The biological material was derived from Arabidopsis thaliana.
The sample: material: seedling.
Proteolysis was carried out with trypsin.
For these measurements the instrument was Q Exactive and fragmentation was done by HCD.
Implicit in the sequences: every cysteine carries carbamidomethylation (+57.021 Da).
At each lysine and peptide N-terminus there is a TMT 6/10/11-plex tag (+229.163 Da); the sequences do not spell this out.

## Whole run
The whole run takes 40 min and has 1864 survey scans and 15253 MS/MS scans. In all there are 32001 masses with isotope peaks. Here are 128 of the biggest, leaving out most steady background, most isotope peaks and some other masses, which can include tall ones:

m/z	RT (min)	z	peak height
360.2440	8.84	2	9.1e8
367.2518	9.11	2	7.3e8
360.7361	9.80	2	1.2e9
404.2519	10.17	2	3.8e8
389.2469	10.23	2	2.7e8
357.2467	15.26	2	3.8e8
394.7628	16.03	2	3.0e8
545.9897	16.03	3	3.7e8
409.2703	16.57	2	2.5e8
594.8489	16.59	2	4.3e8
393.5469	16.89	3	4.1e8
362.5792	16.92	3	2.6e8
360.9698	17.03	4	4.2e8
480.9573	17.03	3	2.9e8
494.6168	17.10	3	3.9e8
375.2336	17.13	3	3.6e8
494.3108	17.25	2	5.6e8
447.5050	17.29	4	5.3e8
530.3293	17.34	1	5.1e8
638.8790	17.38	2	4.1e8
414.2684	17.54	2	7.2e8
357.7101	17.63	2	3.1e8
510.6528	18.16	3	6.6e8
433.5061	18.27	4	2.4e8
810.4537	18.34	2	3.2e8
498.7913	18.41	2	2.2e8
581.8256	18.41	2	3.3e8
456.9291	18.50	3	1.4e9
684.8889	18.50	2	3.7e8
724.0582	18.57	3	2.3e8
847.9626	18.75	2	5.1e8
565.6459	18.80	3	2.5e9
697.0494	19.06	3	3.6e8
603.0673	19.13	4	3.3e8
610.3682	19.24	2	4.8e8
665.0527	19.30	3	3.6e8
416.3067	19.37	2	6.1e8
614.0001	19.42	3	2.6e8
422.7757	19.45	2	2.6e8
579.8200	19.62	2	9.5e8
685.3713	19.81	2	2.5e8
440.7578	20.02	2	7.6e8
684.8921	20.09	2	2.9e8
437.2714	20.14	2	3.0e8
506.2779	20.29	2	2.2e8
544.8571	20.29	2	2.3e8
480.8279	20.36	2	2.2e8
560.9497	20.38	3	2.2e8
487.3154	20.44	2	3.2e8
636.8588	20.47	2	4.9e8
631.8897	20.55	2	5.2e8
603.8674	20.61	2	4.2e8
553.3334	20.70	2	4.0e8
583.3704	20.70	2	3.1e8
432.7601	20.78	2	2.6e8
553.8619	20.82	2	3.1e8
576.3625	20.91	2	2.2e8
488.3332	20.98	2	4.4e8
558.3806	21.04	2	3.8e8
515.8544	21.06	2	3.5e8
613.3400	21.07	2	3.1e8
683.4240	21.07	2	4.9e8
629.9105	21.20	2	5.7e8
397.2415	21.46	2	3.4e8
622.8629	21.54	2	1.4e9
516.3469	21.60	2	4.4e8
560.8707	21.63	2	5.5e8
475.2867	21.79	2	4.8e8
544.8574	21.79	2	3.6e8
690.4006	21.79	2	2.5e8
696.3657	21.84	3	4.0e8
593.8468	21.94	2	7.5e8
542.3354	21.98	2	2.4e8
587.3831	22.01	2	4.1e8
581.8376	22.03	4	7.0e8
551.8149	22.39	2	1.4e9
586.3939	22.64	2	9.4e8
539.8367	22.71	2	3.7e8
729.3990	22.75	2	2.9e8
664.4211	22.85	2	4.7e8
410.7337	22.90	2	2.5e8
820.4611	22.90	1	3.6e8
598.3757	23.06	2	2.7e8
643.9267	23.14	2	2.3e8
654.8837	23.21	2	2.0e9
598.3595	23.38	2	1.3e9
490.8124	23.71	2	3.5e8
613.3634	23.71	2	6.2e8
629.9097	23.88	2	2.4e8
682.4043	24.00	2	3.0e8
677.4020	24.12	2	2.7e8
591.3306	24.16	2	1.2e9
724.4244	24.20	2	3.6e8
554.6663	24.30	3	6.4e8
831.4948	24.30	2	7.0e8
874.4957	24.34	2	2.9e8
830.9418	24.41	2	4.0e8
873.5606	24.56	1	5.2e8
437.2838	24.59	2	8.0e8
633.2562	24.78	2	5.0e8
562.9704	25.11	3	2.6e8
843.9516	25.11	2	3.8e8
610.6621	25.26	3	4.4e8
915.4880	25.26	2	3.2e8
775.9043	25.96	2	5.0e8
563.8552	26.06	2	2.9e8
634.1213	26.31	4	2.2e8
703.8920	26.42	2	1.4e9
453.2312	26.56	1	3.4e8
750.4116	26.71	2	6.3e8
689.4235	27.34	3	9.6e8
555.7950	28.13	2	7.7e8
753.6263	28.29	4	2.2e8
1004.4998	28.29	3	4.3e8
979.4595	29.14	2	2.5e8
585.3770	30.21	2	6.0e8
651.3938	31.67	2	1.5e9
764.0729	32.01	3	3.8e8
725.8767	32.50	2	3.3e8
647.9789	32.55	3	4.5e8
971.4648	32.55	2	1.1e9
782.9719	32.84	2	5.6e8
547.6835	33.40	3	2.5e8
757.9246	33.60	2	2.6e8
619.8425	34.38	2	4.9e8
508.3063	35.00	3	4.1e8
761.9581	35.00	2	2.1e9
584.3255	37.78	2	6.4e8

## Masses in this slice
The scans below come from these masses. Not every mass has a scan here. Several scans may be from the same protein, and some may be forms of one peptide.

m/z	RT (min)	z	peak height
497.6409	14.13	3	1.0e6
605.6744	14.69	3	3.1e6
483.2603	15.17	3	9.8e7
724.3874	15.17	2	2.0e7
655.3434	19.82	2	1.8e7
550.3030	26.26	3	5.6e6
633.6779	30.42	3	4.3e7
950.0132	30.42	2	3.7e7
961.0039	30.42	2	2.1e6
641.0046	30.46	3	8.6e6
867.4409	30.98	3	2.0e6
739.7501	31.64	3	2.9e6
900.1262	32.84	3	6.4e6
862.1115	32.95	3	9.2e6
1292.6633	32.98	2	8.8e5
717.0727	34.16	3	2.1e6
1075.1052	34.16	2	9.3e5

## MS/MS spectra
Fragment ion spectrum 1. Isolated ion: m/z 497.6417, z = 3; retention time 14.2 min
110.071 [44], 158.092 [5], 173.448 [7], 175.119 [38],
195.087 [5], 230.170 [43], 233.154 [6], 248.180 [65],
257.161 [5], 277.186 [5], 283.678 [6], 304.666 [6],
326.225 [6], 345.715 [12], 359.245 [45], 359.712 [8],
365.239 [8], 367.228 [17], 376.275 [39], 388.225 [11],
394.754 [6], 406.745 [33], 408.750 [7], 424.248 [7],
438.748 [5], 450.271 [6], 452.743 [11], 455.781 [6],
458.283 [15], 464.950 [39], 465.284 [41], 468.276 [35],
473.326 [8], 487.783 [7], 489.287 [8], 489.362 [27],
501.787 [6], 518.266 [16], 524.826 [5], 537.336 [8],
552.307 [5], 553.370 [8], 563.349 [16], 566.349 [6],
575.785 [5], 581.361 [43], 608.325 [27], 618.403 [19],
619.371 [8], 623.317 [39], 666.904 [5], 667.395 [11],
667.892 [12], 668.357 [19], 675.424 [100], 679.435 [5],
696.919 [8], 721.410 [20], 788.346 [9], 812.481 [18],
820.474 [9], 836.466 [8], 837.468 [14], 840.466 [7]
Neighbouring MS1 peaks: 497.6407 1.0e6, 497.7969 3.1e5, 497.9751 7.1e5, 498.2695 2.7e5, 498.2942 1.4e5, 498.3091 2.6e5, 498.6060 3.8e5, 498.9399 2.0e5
Labelled peaks: -
Top hit: no peptide assigned

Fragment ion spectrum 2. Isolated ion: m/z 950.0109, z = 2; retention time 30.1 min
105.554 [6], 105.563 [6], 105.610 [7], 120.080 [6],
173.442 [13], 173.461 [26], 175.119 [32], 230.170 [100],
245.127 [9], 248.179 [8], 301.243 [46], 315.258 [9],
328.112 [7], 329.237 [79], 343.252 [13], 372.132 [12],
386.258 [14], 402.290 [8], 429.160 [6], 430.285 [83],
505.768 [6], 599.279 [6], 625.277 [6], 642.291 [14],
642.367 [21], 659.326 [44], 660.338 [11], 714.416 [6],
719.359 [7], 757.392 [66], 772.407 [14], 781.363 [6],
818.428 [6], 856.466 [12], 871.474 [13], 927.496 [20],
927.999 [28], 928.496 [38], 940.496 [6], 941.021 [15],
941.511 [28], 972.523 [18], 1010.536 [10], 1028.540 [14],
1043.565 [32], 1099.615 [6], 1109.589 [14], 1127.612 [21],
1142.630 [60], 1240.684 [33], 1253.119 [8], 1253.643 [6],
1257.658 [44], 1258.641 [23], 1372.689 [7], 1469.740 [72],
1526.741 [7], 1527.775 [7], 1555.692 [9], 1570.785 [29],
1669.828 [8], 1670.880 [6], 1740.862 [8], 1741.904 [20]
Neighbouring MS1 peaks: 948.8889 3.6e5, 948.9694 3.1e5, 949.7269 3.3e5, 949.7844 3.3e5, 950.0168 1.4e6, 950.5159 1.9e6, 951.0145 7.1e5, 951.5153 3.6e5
Labelled peaks: y_1+ at 175.12, y_5+ at 659.33, y_6+ at 772.41, y_7+ at 871.47, y_8+ at 972.52, y_9+ at 1043.57, y_10+ at 1142.63, y_11+ at 1257.66, y_12+ at 1372.69, y_13+ at 1469.74, y_14+ at 1570.79, b_1+ at 329.24, b_2+ at 430.29, b_4+ at 642.37, b_5+ at 757.39, b_6+ at 856.47, b_7+ at 927.50, b_8+ at 1028.54, b_9+ at 1127.61, b_10+ at 1240.68, b_8-H2O+ at 1010.54, a_1+ at 301.24, a_2+ at 402.29, a_9+ at 1099.62, internal PDD at 328.11, internal PNC at 372.13, internal TPDD at 429.16, cleaved tag at 230.17
Top hit: VTPDDVATVIPNCLR
Assignment confidence: 99%
From: Magnesium-chelatase subunit ChlI-1, chloroplastic (CHLI1, P16127)

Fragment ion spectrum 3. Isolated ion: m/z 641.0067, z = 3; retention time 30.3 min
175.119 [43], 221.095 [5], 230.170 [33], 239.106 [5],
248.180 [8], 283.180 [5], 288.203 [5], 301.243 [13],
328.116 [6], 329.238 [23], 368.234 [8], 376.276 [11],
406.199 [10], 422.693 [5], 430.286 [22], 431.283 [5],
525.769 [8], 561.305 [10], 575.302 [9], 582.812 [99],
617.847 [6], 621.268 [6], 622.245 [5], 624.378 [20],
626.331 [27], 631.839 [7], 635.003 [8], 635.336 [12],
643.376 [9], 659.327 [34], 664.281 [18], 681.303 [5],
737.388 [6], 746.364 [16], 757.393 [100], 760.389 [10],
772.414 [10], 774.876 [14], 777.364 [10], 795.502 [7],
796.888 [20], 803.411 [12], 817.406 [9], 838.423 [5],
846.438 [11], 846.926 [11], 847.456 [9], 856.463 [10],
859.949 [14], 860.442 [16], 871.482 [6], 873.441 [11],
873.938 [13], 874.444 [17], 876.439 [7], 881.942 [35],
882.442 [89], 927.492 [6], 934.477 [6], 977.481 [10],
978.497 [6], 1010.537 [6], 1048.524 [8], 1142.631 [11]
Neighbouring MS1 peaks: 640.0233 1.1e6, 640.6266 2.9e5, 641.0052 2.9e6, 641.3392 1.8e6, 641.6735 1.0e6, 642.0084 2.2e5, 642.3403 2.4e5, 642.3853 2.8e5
Labelled peaks: -
Top hit: none found

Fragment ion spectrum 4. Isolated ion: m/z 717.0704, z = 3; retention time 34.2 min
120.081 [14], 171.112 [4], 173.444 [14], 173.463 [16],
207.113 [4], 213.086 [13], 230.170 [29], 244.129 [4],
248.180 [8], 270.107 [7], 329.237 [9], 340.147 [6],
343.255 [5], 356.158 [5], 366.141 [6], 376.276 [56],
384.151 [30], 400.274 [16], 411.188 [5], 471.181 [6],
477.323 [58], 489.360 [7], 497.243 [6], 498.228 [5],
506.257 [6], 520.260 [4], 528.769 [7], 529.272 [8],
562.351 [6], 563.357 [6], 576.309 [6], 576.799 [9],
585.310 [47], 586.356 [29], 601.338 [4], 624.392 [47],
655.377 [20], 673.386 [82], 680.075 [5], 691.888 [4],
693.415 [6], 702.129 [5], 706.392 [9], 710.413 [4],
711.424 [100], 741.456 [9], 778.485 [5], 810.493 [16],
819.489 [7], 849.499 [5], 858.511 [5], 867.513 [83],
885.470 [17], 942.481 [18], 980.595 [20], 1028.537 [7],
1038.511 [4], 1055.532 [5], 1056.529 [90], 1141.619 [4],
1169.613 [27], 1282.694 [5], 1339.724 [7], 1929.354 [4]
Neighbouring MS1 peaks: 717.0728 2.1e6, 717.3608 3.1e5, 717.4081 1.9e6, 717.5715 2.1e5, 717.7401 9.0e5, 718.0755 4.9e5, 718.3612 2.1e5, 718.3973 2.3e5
Labelled peaks: y_1+ at 376.28, y_2+ at 477.32, y_3+ at 624.39, y_4+ at 711.42, y_5+ at 810.49, y_6+ at 867.51, y_7+ at 980.60, b_1+ at 329.24, b_2+ at 400.27, b_3+ at 586.36, b_4+ at 673.39, b_6+ at 885.47, b_7+ at 942.48, b_8+ at 1056.53, b_9+ at 1169.61, b_10+ at 1282.69, b_11+ at 1339.72, y_4-H2O+ at 693.42, y_6-H2O+ at 849.50, b_4-H2O+ at 655.38, b_8-H2O+ at 1038.51, a_8+ at 1028.54, a_9+ at 1141.62, internal LG at 171.11, internal PD at 213.09, internal GVS at 244.13, internal PDG at 270.11, internal PDGN at 384.15, imm F at 120.08, cleaved tag at 230.17
Top hit: VAWSPDGNLLGVSFTK
Assignment confidence: 99%
From: Topless-related protein 2 (TPR2, Q9LRZ0)

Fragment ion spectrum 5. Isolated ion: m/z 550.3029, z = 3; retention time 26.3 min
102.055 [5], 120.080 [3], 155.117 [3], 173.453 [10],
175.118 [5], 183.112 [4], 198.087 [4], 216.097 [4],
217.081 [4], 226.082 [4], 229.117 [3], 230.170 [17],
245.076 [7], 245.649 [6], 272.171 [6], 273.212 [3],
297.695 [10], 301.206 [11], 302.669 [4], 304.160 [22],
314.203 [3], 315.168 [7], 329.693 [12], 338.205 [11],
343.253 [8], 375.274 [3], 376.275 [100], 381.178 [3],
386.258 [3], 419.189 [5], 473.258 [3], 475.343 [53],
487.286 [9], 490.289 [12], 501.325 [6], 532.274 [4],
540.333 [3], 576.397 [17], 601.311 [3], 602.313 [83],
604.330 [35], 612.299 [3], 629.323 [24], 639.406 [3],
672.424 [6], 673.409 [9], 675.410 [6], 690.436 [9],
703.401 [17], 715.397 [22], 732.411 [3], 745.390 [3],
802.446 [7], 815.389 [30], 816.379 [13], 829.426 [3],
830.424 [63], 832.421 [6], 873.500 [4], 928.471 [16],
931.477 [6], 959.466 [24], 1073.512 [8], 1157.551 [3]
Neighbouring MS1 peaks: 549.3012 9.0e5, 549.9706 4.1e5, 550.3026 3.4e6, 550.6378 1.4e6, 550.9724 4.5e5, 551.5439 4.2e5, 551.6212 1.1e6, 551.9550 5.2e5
Labelled peaks: y_1+ at 376.28, y_2+ at 475.34, y_3+ at 576.40, y_4+ at 690.44, b_1+ at 301.21, b_2+ at 487.29, b_3+ at 602.31, b_4+ at 715.40, b_5+ at 830.42, b_6+ at 959.47, b_7+ at 1073.51, y_4-H2O+ at 672.42, y_4-NH3+ at 673.41, y_5-NH3+ at 802.45, a_1+ at 273.21, a_6+ at 931.48, internal NT-H2O at 198.09, internal NT at 216.10, internal DE-CO at 217.08, internal DL at 229.12, internal DE at 245.08, internal NTV at 315.17, imm E at 102.06, cleaved tag at 230.17
Top hit: AWDLDENTVK
Assignment confidence: 99%
From: At1g07750/F24B9_13 (At1g07750, Q9LQQ3)

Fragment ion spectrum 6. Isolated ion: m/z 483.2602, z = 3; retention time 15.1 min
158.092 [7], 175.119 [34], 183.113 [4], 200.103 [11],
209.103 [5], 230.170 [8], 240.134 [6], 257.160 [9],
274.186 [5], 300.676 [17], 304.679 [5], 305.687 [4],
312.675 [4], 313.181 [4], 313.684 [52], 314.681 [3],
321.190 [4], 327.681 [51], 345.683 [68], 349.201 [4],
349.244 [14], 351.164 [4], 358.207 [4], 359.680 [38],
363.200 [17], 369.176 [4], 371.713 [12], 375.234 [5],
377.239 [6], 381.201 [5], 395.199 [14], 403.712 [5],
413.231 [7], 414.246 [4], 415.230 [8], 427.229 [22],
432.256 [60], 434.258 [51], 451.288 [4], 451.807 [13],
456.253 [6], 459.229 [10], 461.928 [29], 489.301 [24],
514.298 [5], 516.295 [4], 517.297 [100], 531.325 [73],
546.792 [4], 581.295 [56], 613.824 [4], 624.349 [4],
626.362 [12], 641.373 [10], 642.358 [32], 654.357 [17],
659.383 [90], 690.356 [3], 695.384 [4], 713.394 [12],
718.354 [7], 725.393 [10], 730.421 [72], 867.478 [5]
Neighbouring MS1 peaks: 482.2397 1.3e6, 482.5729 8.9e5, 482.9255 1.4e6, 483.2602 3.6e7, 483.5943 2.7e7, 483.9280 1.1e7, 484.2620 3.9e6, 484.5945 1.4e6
Labelled peaks: y_1+ at 175.12, y_2+ at 274.19, y_3+ at 375.23, y_4+ at 432.26, y_5+ at 531.33, y_6+ at 659.38, y_7+ at 730.42, y_8+ at 867.48, b_1+ at 377.24, b_2+ at 434.26, b_3+ at 581.30, b_4+ at 718.35, b_4++ at 359.68, b_5++ at 395.20, b_6++ at 459.23, y_1-NH3+ at 158.09, y_2-NH3+ at 257.16, y_3-NH3+ at 358.21, y_4-H2O+ at 414.25, y_4-NH3+ at 415.23, y_5-NH3+ at 514.30, y_6-H2O+ at 641.37, y_6-NH3+ at 642.36, y_6-H2O++ at 321.19, y_7-NH3+ at 713.39, b_3-CH4SO+ at 517.30, b_4-CH4SO+ at 654.36, b_5-CH4SO+ at 725.39, a_1+ at 349.24, a_4+ at 690.36, precursor-CH4SO+++ at 461.93, internal AQ at 200.10, internal HA at 209.10, cleaved tag at 230.17
Top hit: FGM[+15.9949]HAQVGTVR
Assignment confidence: 99%
From: Magnesium-chelatase subunit ChlI-1, chloroplastic (CHLI1, P16127) (or a close relative)

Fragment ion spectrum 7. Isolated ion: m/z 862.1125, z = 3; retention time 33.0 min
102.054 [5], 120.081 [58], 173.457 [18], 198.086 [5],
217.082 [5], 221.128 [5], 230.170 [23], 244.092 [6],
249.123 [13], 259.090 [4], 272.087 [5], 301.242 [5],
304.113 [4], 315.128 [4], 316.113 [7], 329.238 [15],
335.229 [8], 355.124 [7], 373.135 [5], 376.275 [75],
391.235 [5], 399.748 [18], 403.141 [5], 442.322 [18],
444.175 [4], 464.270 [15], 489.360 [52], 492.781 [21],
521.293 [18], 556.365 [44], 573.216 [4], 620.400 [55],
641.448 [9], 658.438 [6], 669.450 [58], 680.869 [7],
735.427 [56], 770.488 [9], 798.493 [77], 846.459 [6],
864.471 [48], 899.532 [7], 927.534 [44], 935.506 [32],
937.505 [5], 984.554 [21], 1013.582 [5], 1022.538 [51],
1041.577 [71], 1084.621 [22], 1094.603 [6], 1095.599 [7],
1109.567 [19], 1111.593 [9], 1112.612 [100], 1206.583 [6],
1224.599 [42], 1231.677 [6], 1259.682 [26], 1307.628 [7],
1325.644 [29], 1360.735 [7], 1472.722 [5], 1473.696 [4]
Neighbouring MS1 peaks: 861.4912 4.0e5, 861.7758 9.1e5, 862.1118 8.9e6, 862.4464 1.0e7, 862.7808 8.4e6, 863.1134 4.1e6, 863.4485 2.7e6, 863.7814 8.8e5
Labelled peaks: y_1+ at 376.28, y_2+ at 489.36, y_3+ at 620.40, y_4+ at 735.43, y_5+ at 864.47, y_6+ at 935.51, y_7+ at 1022.54, y_8+ at 1109.57, y_9+ at 1224.60, y_10+ at 1325.64, y_11+ at 1472.72, b_1+ at 329.24, b_2+ at 442.32, b_3+ at 556.37, b_4+ at 669.45, b_5+ at 798.49, b_6+ at 927.53, b_7+ at 984.55, b_8+ at 1041.58, b_9+ at 1112.61, b_10+ at 1259.68, b_11+ at 1360.74, y_5-H2O+ at 846.46, y_9-H2O+ at 1206.58, y_10-H2O+ at 1307.63, b_9-H2O+ at 1094.60, a_1+ at 301.24, a_8+ at 1013.58, a_9+ at 1084.62, internal TN[+0.9840] at 217.08, internal FT-CO at 221.13, internal EGG at 244.09, internal FT at 249.12, internal EE at 259.09, internal TN[+0.9840]S at 304.11, internal EGGA at 315.13, internal EEG at 316.11, internal EEGG at 373.14, imm E at 102.05, imm F at 120.08, cleaved tag at 230.17, b_9-H2O+ 13C at 1095.60
Top hit: VLNLEEGGAFTN[+0.9840]SSAEDMLK
Assignment confidence: 90%
From: Peroxiredoxin-2E, chloroplastic (PRXIIE, Q949U7)

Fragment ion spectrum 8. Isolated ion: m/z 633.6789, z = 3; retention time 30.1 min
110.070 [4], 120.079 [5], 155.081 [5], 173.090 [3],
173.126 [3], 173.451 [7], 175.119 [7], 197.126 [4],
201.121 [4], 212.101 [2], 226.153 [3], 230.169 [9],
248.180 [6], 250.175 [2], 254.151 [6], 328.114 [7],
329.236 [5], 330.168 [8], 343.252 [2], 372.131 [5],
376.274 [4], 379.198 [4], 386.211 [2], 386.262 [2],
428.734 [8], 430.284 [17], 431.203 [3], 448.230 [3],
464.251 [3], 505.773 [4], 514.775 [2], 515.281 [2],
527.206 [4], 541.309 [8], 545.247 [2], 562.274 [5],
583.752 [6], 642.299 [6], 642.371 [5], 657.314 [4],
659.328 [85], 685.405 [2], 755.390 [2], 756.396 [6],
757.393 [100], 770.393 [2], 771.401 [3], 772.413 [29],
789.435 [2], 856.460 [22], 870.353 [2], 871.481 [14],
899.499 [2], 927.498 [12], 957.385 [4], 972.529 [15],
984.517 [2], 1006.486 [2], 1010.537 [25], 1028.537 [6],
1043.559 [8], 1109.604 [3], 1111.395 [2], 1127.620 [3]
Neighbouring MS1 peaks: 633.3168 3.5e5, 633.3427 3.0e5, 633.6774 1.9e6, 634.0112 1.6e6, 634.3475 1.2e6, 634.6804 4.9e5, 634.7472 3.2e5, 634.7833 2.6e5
The same neutral mass as scan 2, in a different charge state and at about the same time. The peaks in common include that scan's b_8+, b_9+, y_1+, y_5+, y_6+, y_7+, y_8+ and y_9+.
Labelled peaks: y_1+ at 175.12, y_3+ at 448.23, y_4+ at 562.27, y_5+ at 659.33, y_5++ at 330.17, y_6+ at 772.41, y_7+ at 871.48, y_8+ at 972.53, y_9+ at 1043.56, b_1+ at 329.24, b_2+ at 430.28, b_4+ at 642.37, b_5+ at 757.39, b_6+ at 856.46, b_7+ at 927.50, b_8+ at 1028.54, b_9+ at 1127.62, y_3-NH3+ at 431.20, y_4-NH3+ at 545.25, y_5-NH3+ at 642.30, y_6-NH3+ at 755.39, b_8-H2O+ at 1010.54, b_9-H2O+ at 1109.60, a_7+ at 899.50, internal AT-H2O at 155.08, internal AT at 173.09, internal TV-CO at 173.13, internal TV at 201.12, internal PN at 212.10, internal PDD at 328.11, internal PNC at 372.13, cleaved tag at 230.17
Top hit: VTPDDVATVIPNCLR
Assignment confidence: 99%
From: Magnesium-chelatase subunit ChlI-1, chloroplastic (CHLI1, P16127)

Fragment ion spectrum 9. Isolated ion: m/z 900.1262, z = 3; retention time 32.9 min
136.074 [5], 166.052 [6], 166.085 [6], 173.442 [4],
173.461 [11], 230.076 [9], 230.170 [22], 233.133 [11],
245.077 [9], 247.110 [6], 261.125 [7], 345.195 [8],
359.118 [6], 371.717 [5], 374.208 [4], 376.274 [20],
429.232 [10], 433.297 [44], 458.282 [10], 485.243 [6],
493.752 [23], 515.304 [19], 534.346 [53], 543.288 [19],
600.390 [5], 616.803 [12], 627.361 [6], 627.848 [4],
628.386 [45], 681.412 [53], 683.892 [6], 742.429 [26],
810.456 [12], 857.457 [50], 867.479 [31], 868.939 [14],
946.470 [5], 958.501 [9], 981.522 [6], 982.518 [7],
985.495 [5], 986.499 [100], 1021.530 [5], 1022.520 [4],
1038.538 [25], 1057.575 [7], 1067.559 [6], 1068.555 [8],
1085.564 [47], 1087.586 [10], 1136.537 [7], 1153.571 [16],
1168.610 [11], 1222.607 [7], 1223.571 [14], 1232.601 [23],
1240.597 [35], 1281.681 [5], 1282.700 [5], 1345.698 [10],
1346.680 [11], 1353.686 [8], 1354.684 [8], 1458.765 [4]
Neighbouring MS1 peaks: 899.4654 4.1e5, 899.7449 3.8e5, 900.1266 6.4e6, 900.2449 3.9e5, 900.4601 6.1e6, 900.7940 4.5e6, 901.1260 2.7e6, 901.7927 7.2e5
Labelled peaks: y_1+ at 376.27, y_2+ at 433.30, y_3+ at 534.35, y_4+ at 681.41, y_5+ at 810.46, y_6+ at 867.48, y_7+ at 981.52, y_8+ at 1038.54, y_9+ at 1153.57, y_10+ at 1240.60, y_11+ at 1353.69, b_1+ at 345.20, b_2+ at 458.28, b_3+ at 515.30, b_4+ at 628.39, b_5+ at 742.43, b_6+ at 857.46, b_7+ at 986.50, b_8+ at 1085.56, b_9+ at 1232.60, b_10+ at 1345.70, b_11+ at 1458.77, y_9-NH3+ at 1136.54, y_10-NH3+ at 1223.57, b_8-H2O+ at 1067.56, b_9-CH4SO+ at 1168.61, b_10-CH4SO+ at 1281.68, a_4+ at 600.39, a_7+ at 958.50, a_8+ at 1057.58, internal ND at 230.08, internal M[+15.9949]L-CO at 233.13, internal DE at 245.08, internal VM[+15.9949] at 247.11, internal M[+15.9949]L at 261.13, internal NDE at 359.12, internal M[+15.9949]LL at 374.21, internal LLSD at 429.23, cleaved tag at 230.17, y_7+ 13C at 982.52, b_8-H2O+ 13C at 1068.56, y_11+ 13C at 1354.68
Top hit: DLGINDEVM[+15.9949]LLSDGNGEFTGK
Assignment confidence: 99%
From: Peroxiredoxin-2E, chloroplastic (PRXIIE, Q949U7)

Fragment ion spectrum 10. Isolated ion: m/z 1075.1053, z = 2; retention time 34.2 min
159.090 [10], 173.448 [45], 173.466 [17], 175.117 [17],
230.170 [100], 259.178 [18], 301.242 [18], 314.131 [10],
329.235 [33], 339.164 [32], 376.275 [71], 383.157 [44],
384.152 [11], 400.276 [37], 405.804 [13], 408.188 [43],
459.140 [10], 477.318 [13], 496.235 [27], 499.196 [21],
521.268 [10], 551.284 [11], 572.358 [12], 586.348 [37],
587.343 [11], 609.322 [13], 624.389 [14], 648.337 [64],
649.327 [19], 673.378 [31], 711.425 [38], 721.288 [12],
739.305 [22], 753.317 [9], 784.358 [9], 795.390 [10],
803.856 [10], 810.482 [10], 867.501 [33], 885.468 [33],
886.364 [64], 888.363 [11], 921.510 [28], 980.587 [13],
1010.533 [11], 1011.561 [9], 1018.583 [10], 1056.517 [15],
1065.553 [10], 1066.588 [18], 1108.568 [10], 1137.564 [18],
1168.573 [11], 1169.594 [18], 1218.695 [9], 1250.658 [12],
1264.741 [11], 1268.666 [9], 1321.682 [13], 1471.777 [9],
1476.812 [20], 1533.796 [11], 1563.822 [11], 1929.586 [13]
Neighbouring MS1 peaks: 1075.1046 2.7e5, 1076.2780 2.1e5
Same neutral mass as scan 4, at another charge and at about the same time. Shared peaks include that scan's b_9+, y_1+, y_2+, y_3+, y_4+, y_5+, y_6+ and y_7+.
Labelled peaks: y_1+ at 376.28, y_2+ at 477.32, y_3+ at 624.39, y_4+ at 711.43, y_5+ at 810.48, y_6+ at 867.50, y_7+ at 980.59, y_10+ at 1264.74, y_12+ at 1476.81, y_13+ at 1563.82, b_1+ at 329.24, b_2+ at 400.28, b_3+ at 586.35, b_4+ at 673.38, b_6+ at 885.47, b_8+ at 1056.52, b_9+ at 1169.59, b_11-H2O+ at 1321.68, a_1+ at 301.24, precursor-NH3++ at 1066.59, imm W at 159.09, cleaved tag at 230.17
Top hit: VAWSPDGNLLGVSFTK
Assignment confidence: 99%
From: Topless-related protein 2 (TPR2, Q9LRZ0)

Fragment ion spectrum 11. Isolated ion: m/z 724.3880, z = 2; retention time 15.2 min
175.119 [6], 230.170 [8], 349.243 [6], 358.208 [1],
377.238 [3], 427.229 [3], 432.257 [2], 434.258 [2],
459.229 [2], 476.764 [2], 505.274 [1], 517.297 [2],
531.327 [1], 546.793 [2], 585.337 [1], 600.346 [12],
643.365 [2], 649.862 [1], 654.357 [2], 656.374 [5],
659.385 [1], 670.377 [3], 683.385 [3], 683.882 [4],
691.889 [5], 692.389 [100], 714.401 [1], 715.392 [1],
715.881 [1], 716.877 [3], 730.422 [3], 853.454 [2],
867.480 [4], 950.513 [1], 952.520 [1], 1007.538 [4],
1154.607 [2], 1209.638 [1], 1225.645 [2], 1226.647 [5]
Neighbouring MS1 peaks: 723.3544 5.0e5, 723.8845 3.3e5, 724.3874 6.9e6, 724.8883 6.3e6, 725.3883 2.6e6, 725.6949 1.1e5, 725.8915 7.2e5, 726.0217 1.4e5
The same neutral mass as scan 6, at another charge and at about the same time. The peaks in common include that scan's b_2+, b_6++, y_1+, y_4+, y_5+, y_6+, y_7+ and y_8+.
Labelled peaks: y_1+ at 175.12, y_4+ at 432.26, y_5+ at 531.33, y_6+ at 659.39, y_7+ at 730.42, y_8+ at 867.48, b_1+ at 377.24, b_2+ at 434.26, b_6++ at 459.23, y_3-NH3+ at 358.21, y_9-CH4SO+ at 950.51, y_10-CH4SO+ at 1007.54, b_3-CH4SO+ at 517.30, b_4-CH4SO+ at 654.36, b_6-CH4SO+ at 853.45, b_7-CH4SO+ at 952.52, a_1+ at 349.24, precursor-CH4SO++ at 692.39, precursor-NH3++ at 715.88, cleaved tag at 230.17
Top hit: FGM[+15.9949]HAQVGTVR
Assignment confidence: 99%
From: Magnesium-chelatase subunit ChlI-1, chloroplastic (CHLI1, P16127) (or a close relative)

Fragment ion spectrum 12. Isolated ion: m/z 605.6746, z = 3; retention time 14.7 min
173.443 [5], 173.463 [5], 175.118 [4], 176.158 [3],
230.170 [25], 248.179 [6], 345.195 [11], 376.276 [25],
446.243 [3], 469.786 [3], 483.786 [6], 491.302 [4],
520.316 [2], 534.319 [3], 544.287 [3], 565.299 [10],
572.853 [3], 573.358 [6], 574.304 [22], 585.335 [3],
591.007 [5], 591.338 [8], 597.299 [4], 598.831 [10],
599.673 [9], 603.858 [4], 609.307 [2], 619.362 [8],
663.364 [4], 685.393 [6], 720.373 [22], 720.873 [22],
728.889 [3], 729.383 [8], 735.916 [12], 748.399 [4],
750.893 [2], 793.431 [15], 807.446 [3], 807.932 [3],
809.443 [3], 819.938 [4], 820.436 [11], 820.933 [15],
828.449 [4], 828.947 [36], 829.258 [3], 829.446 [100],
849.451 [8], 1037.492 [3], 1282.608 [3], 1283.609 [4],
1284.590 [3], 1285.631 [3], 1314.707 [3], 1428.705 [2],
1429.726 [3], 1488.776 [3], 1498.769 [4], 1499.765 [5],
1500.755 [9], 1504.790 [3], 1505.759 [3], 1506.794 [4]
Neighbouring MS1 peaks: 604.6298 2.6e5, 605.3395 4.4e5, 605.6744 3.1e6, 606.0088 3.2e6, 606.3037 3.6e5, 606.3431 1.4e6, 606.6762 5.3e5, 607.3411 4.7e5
Labelled peaks: y_1+ at 376.28, y_2+ at 491.30, y_3+ at 619.36, y_4+ at 748.40, y_5+ at 849.45, y_6++ at 603.86, y_7++ at 685.39, y_8++ at 735.92, b_1+ at 345.20, b_2+ at 446.24, b_3+ at 609.31, b_4++ at 483.79, b_6++ at 598.83, b_8++ at 720.37, precursor-H2O+++ at 599.67, cleaved tag at 230.17, b_8++ 13C at 720.87
Top hit: DTYKTEQDK
Assignment confidence: 99%
From: Magnesium-chelatase subunit ChlI-1, chloroplastic (CHLI1, P16127)

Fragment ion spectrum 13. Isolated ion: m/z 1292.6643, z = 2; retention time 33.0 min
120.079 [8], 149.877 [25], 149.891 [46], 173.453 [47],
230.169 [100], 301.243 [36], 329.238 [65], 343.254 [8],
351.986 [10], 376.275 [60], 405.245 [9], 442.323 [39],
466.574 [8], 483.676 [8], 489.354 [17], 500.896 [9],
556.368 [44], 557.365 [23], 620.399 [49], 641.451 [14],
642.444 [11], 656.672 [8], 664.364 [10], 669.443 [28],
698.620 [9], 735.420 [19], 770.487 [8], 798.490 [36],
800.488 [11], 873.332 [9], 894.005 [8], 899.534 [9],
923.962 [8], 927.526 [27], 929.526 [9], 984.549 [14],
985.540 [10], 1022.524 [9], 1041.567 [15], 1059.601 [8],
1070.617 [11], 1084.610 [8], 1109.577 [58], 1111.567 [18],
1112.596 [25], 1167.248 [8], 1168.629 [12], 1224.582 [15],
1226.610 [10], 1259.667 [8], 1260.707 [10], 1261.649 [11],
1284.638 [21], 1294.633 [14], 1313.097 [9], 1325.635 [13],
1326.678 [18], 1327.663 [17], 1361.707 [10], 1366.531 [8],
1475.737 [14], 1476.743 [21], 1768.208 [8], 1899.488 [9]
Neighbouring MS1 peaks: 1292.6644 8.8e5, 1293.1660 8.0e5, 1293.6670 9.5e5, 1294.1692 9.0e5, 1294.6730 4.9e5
Same neutral mass as scan 7, in a different charge state and at about the same time. Recurring here: that scan's y_1+, y_2+, y_3+, y_4+, y_7+, y_8+, y_9+ and y_10+.
Labelled peaks: y_1+ at 376.28, y_2+ at 489.35, y_3+ at 620.40, y_4+ at 735.42, y_7+ at 1022.52, y_8+ at 1109.58, y_9+ at 1224.58, y_10+ at 1325.64, b_1+ at 329.24, b_2+ at 442.32, b_3+ at 556.37, b_4+ at 669.44, b_5+ at 798.49, b_6+ at 927.53, b_7+ at 984.55, b_8+ at 1041.57, b_9+ at 1112.60, b_10+ at 1259.67, b_12+ at 1475.74, a_1+ at 301.24, a_4+ at 641.45, a_5+ at 770.49, a_6+ at 899.53, a_9+ at 1084.61, imm F at 120.08, cleaved tag at 230.17, b_12+ 13C at 1476.74
Top hit: VLNLEEGGAFTN[+0.9840]SSAEDMLK
Assignment confidence: 99%
From: Peroxiredoxin-2E, chloroplastic (PRXIIE, Q949U7)

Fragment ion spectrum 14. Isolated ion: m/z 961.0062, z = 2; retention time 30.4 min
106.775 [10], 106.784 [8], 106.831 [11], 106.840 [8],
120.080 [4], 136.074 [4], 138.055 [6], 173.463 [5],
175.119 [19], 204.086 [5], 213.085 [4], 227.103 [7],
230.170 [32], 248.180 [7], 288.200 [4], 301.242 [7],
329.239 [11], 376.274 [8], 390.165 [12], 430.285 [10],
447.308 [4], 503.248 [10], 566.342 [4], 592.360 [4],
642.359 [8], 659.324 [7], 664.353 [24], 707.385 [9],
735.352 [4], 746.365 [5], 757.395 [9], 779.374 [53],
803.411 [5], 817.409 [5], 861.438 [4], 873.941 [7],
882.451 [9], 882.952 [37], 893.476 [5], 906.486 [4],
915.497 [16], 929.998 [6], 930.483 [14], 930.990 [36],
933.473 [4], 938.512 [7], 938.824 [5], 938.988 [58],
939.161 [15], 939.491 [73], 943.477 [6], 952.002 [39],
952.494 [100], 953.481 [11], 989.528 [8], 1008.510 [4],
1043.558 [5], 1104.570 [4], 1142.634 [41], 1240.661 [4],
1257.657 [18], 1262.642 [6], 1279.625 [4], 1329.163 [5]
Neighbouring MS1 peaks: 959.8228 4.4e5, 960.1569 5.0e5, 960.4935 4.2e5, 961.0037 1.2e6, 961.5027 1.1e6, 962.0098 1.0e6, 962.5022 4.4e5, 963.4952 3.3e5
Relative to scan 8, this peptide measures about 21.98 Da heavier. Recurring here: that scan's b_1+, b_2+, y_1+, y_5+ and y_9+. Moved by the same mass: that scan's b_4+ to 664.35, b_5+ to 779.37.
Labelled peaks: y_1+ at 175.12, y_2+ at 288.20, y_5+ at 659.32, y_9+ at 1043.56, y_10+ at 1142.63, y_11+ at 1257.66, y_13++ at 746.37, b_1+ at 329.24, b_2+ at 430.29, b_4+ at 664.35, b_5+ at 779.37, a_1+ at 301.24, precursor-H2O++ at 952.00, precursor-NH3++ at 952.49, cleaved tag at 230.17
Top hit: VTPDDVATVIPNCLR plus a sodium ion in place of a proton (+21.982 Da), site not determined
Assignment confidence: 90%
From: Magnesium-chelatase subunit ChlI-1, chloroplastic (CHLI1, P16127)

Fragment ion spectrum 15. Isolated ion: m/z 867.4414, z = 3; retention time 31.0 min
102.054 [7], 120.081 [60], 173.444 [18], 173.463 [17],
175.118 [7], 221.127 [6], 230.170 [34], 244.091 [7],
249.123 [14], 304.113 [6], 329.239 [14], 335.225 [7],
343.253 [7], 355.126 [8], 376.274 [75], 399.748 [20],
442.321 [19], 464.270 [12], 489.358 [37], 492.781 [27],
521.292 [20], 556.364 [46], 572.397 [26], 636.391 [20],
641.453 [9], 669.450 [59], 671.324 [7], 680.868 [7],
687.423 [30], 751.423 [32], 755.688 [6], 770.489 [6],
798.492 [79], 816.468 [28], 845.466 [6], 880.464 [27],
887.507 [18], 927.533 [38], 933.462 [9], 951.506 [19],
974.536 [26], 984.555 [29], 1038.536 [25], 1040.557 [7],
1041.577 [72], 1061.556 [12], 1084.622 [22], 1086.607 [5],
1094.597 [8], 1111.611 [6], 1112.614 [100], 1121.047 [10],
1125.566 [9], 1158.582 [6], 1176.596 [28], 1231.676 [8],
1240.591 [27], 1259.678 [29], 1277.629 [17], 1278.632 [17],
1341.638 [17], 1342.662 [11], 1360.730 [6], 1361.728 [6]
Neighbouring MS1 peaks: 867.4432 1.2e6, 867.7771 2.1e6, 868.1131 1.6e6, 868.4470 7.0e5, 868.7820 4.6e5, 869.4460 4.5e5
Against scan 7, the neutral mass is about 15.99 Da heavier. The peaks in common include that scan's b_6+, b_7+, b_8+, b_9+, b_10+, b_11+, y_1+ and y_2+. Shifted by that mass: scan 7's y_3+ to 636.39, y_4+ to 751.42, y_5+ to 880.46, y_6+ to 951.51, y_7+ to 1038.54.
Labelled peaks: y_1+ at 376.27, y_2+ at 489.36, y_3+ at 636.39, y_4+ at 751.42, y_5+ at 880.46, y_6+ at 951.51, y_7+ at 1038.54, y_8+ at 1125.57, y_9+ at 1240.59, y_10+ at 1341.64, y_10++ at 671.32, b_1+ at 329.24, b_2+ at 442.32, b_3+ at 556.36, b_4+ at 669.45, b_5+ at 798.49, b_6+ at 927.53, b_7+ at 984.56, b_8+ at 1041.58, b_9+ at 1112.61, b_10+ at 1259.68, b_11+ at 1360.73, y_3-CH4SO+ at 572.40, y_4-CH4SO+ at 687.42, y_5-CH4SO+ at 816.47, y_6-CH4SO+ at 887.51, y_7-CH4SO+ at 974.54, y_9-CH4SO+ at 1176.60, b_9-H2O+ at 1094.60, a_4+ at 641.45, a_9+ at 1084.62, internal FT-CO at 221.13, internal EGG at 244.09, internal FT at 249.12, internal TN[+0.9840]S at 304.11, imm E at 102.05, imm F at 120.08, cleaved tag at 230.17, b_11+ 13C at 1361.73
Top hit: VLNLEEGGAFTN[+0.9840]SSAEDM[+15.9949]LK
Assignment confidence: 99%
From: Peroxiredoxin-2E, chloroplastic (PRXIIE, Q949U7)

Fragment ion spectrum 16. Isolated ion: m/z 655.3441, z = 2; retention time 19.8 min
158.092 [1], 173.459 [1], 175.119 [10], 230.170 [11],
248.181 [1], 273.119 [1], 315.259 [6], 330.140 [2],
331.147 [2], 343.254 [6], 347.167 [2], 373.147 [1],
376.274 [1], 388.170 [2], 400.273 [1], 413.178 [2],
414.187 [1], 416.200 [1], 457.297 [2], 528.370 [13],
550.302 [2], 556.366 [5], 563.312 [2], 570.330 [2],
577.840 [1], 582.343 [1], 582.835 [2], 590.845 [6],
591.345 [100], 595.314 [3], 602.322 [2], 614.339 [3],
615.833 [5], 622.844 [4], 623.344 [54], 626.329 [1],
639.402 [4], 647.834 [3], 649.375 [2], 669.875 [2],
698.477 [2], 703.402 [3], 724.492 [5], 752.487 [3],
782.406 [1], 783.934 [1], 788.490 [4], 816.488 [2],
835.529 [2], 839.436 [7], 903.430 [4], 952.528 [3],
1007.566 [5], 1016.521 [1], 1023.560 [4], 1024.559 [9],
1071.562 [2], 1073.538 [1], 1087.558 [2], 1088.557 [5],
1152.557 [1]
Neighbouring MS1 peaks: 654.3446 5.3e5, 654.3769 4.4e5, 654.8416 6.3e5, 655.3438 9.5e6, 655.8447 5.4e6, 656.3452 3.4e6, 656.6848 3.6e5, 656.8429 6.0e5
Labelled peaks: y_1+ at 175.12, y_3+ at 347.17, b_1+ at 343.25, b_2+ at 400.27, b_3+ at 457.30, b_4+ at 556.37, b_5+ at 703.40, b_6+ at 816.49, y_1-NH3+ at 158.09, y_2-NH3+ at 273.12, y_3-NH3+ at 330.14, y_9-CH4SO+ at 903.43, b_5-CH4SO+ at 639.40, b_6-CH4SO+ at 752.49, a_1+ at 315.26, a_4+ at 528.37, a_6+ at 788.49, precursor-CH4SO++ at 623.34, cleaved tag at 230.17
Top hit: IGGVM[+15.9949]IM[+15.9949]GDR
Assignment confidence: 90%
From: Magnesium-chelatase subunit ChlI-1, chloroplastic (CHLI1, P16127) (or a close relative)

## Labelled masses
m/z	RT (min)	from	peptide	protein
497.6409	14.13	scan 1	not assigned	-
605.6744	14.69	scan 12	DTYKTEQDK	CHLI1
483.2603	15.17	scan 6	FGM[+15.9949]HAQVGTVR	CHLI1 (or a close relative)
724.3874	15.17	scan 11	FGM[+15.9949]HAQVGTVR	CHLI1 (or a close relative)
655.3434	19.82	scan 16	IGGVM[+15.9949]IM[+15.9949]GDR	CHLI1 (or a close relative)
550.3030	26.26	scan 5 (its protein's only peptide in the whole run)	AWDLDENTVK	At1g07750/F24B9_13 (Q9LQQ3) (rests on one peptide)
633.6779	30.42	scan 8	VTPDDVATVIPNCLR	CHLI1
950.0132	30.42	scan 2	VTPDDVATVIPNCLR	CHLI1
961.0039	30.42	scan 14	VTPDDVATVIPNCLR with a sodium ion in place of a proton (+21.982 Da) (unlocalised)	CHLI1
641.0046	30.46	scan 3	not assigned	-
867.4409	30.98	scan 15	VLNLEEGGAFTN[+0.9840]SSAEDM[+15.9949]LK	PRXIIE
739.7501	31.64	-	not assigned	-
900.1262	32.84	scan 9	DLGINDEVM[+15.9949]LLSDGNGEFTGK	PRXIIE
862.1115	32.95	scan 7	VLNLEEGGAFTN[+0.9840]SSAEDMLK	PRXIIE
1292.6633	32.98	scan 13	VLNLEEGGAFTN[+0.9840]SSAEDMLK	PRXIIE
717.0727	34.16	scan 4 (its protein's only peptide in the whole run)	VAWSPDGNLLGVSFTK	TPR2 (rests on one peptide)
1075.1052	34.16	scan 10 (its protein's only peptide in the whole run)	VAWSPDGNLLGVSFTK	TPR2 (rests on one peptide)

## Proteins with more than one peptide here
- Scans 2, 6, 8, 11, 12, 14 and 16: 4 peptides of Magnesium-chelatase subunit ChlI-1, chloroplastic (CHLI1, P16127). These scans cover residues 112-121, 283-293, 317-325 and 384-398 of its 424 residues. 2 of the peptides could also come from a close relative.
- Scans 7, 9, 13 and 15: 2 peptides of Peroxiredoxin-2E, chloroplastic (PRXIIE, Q949U7). These scans cover residues 161-181 and 213-232 of its 234 residues.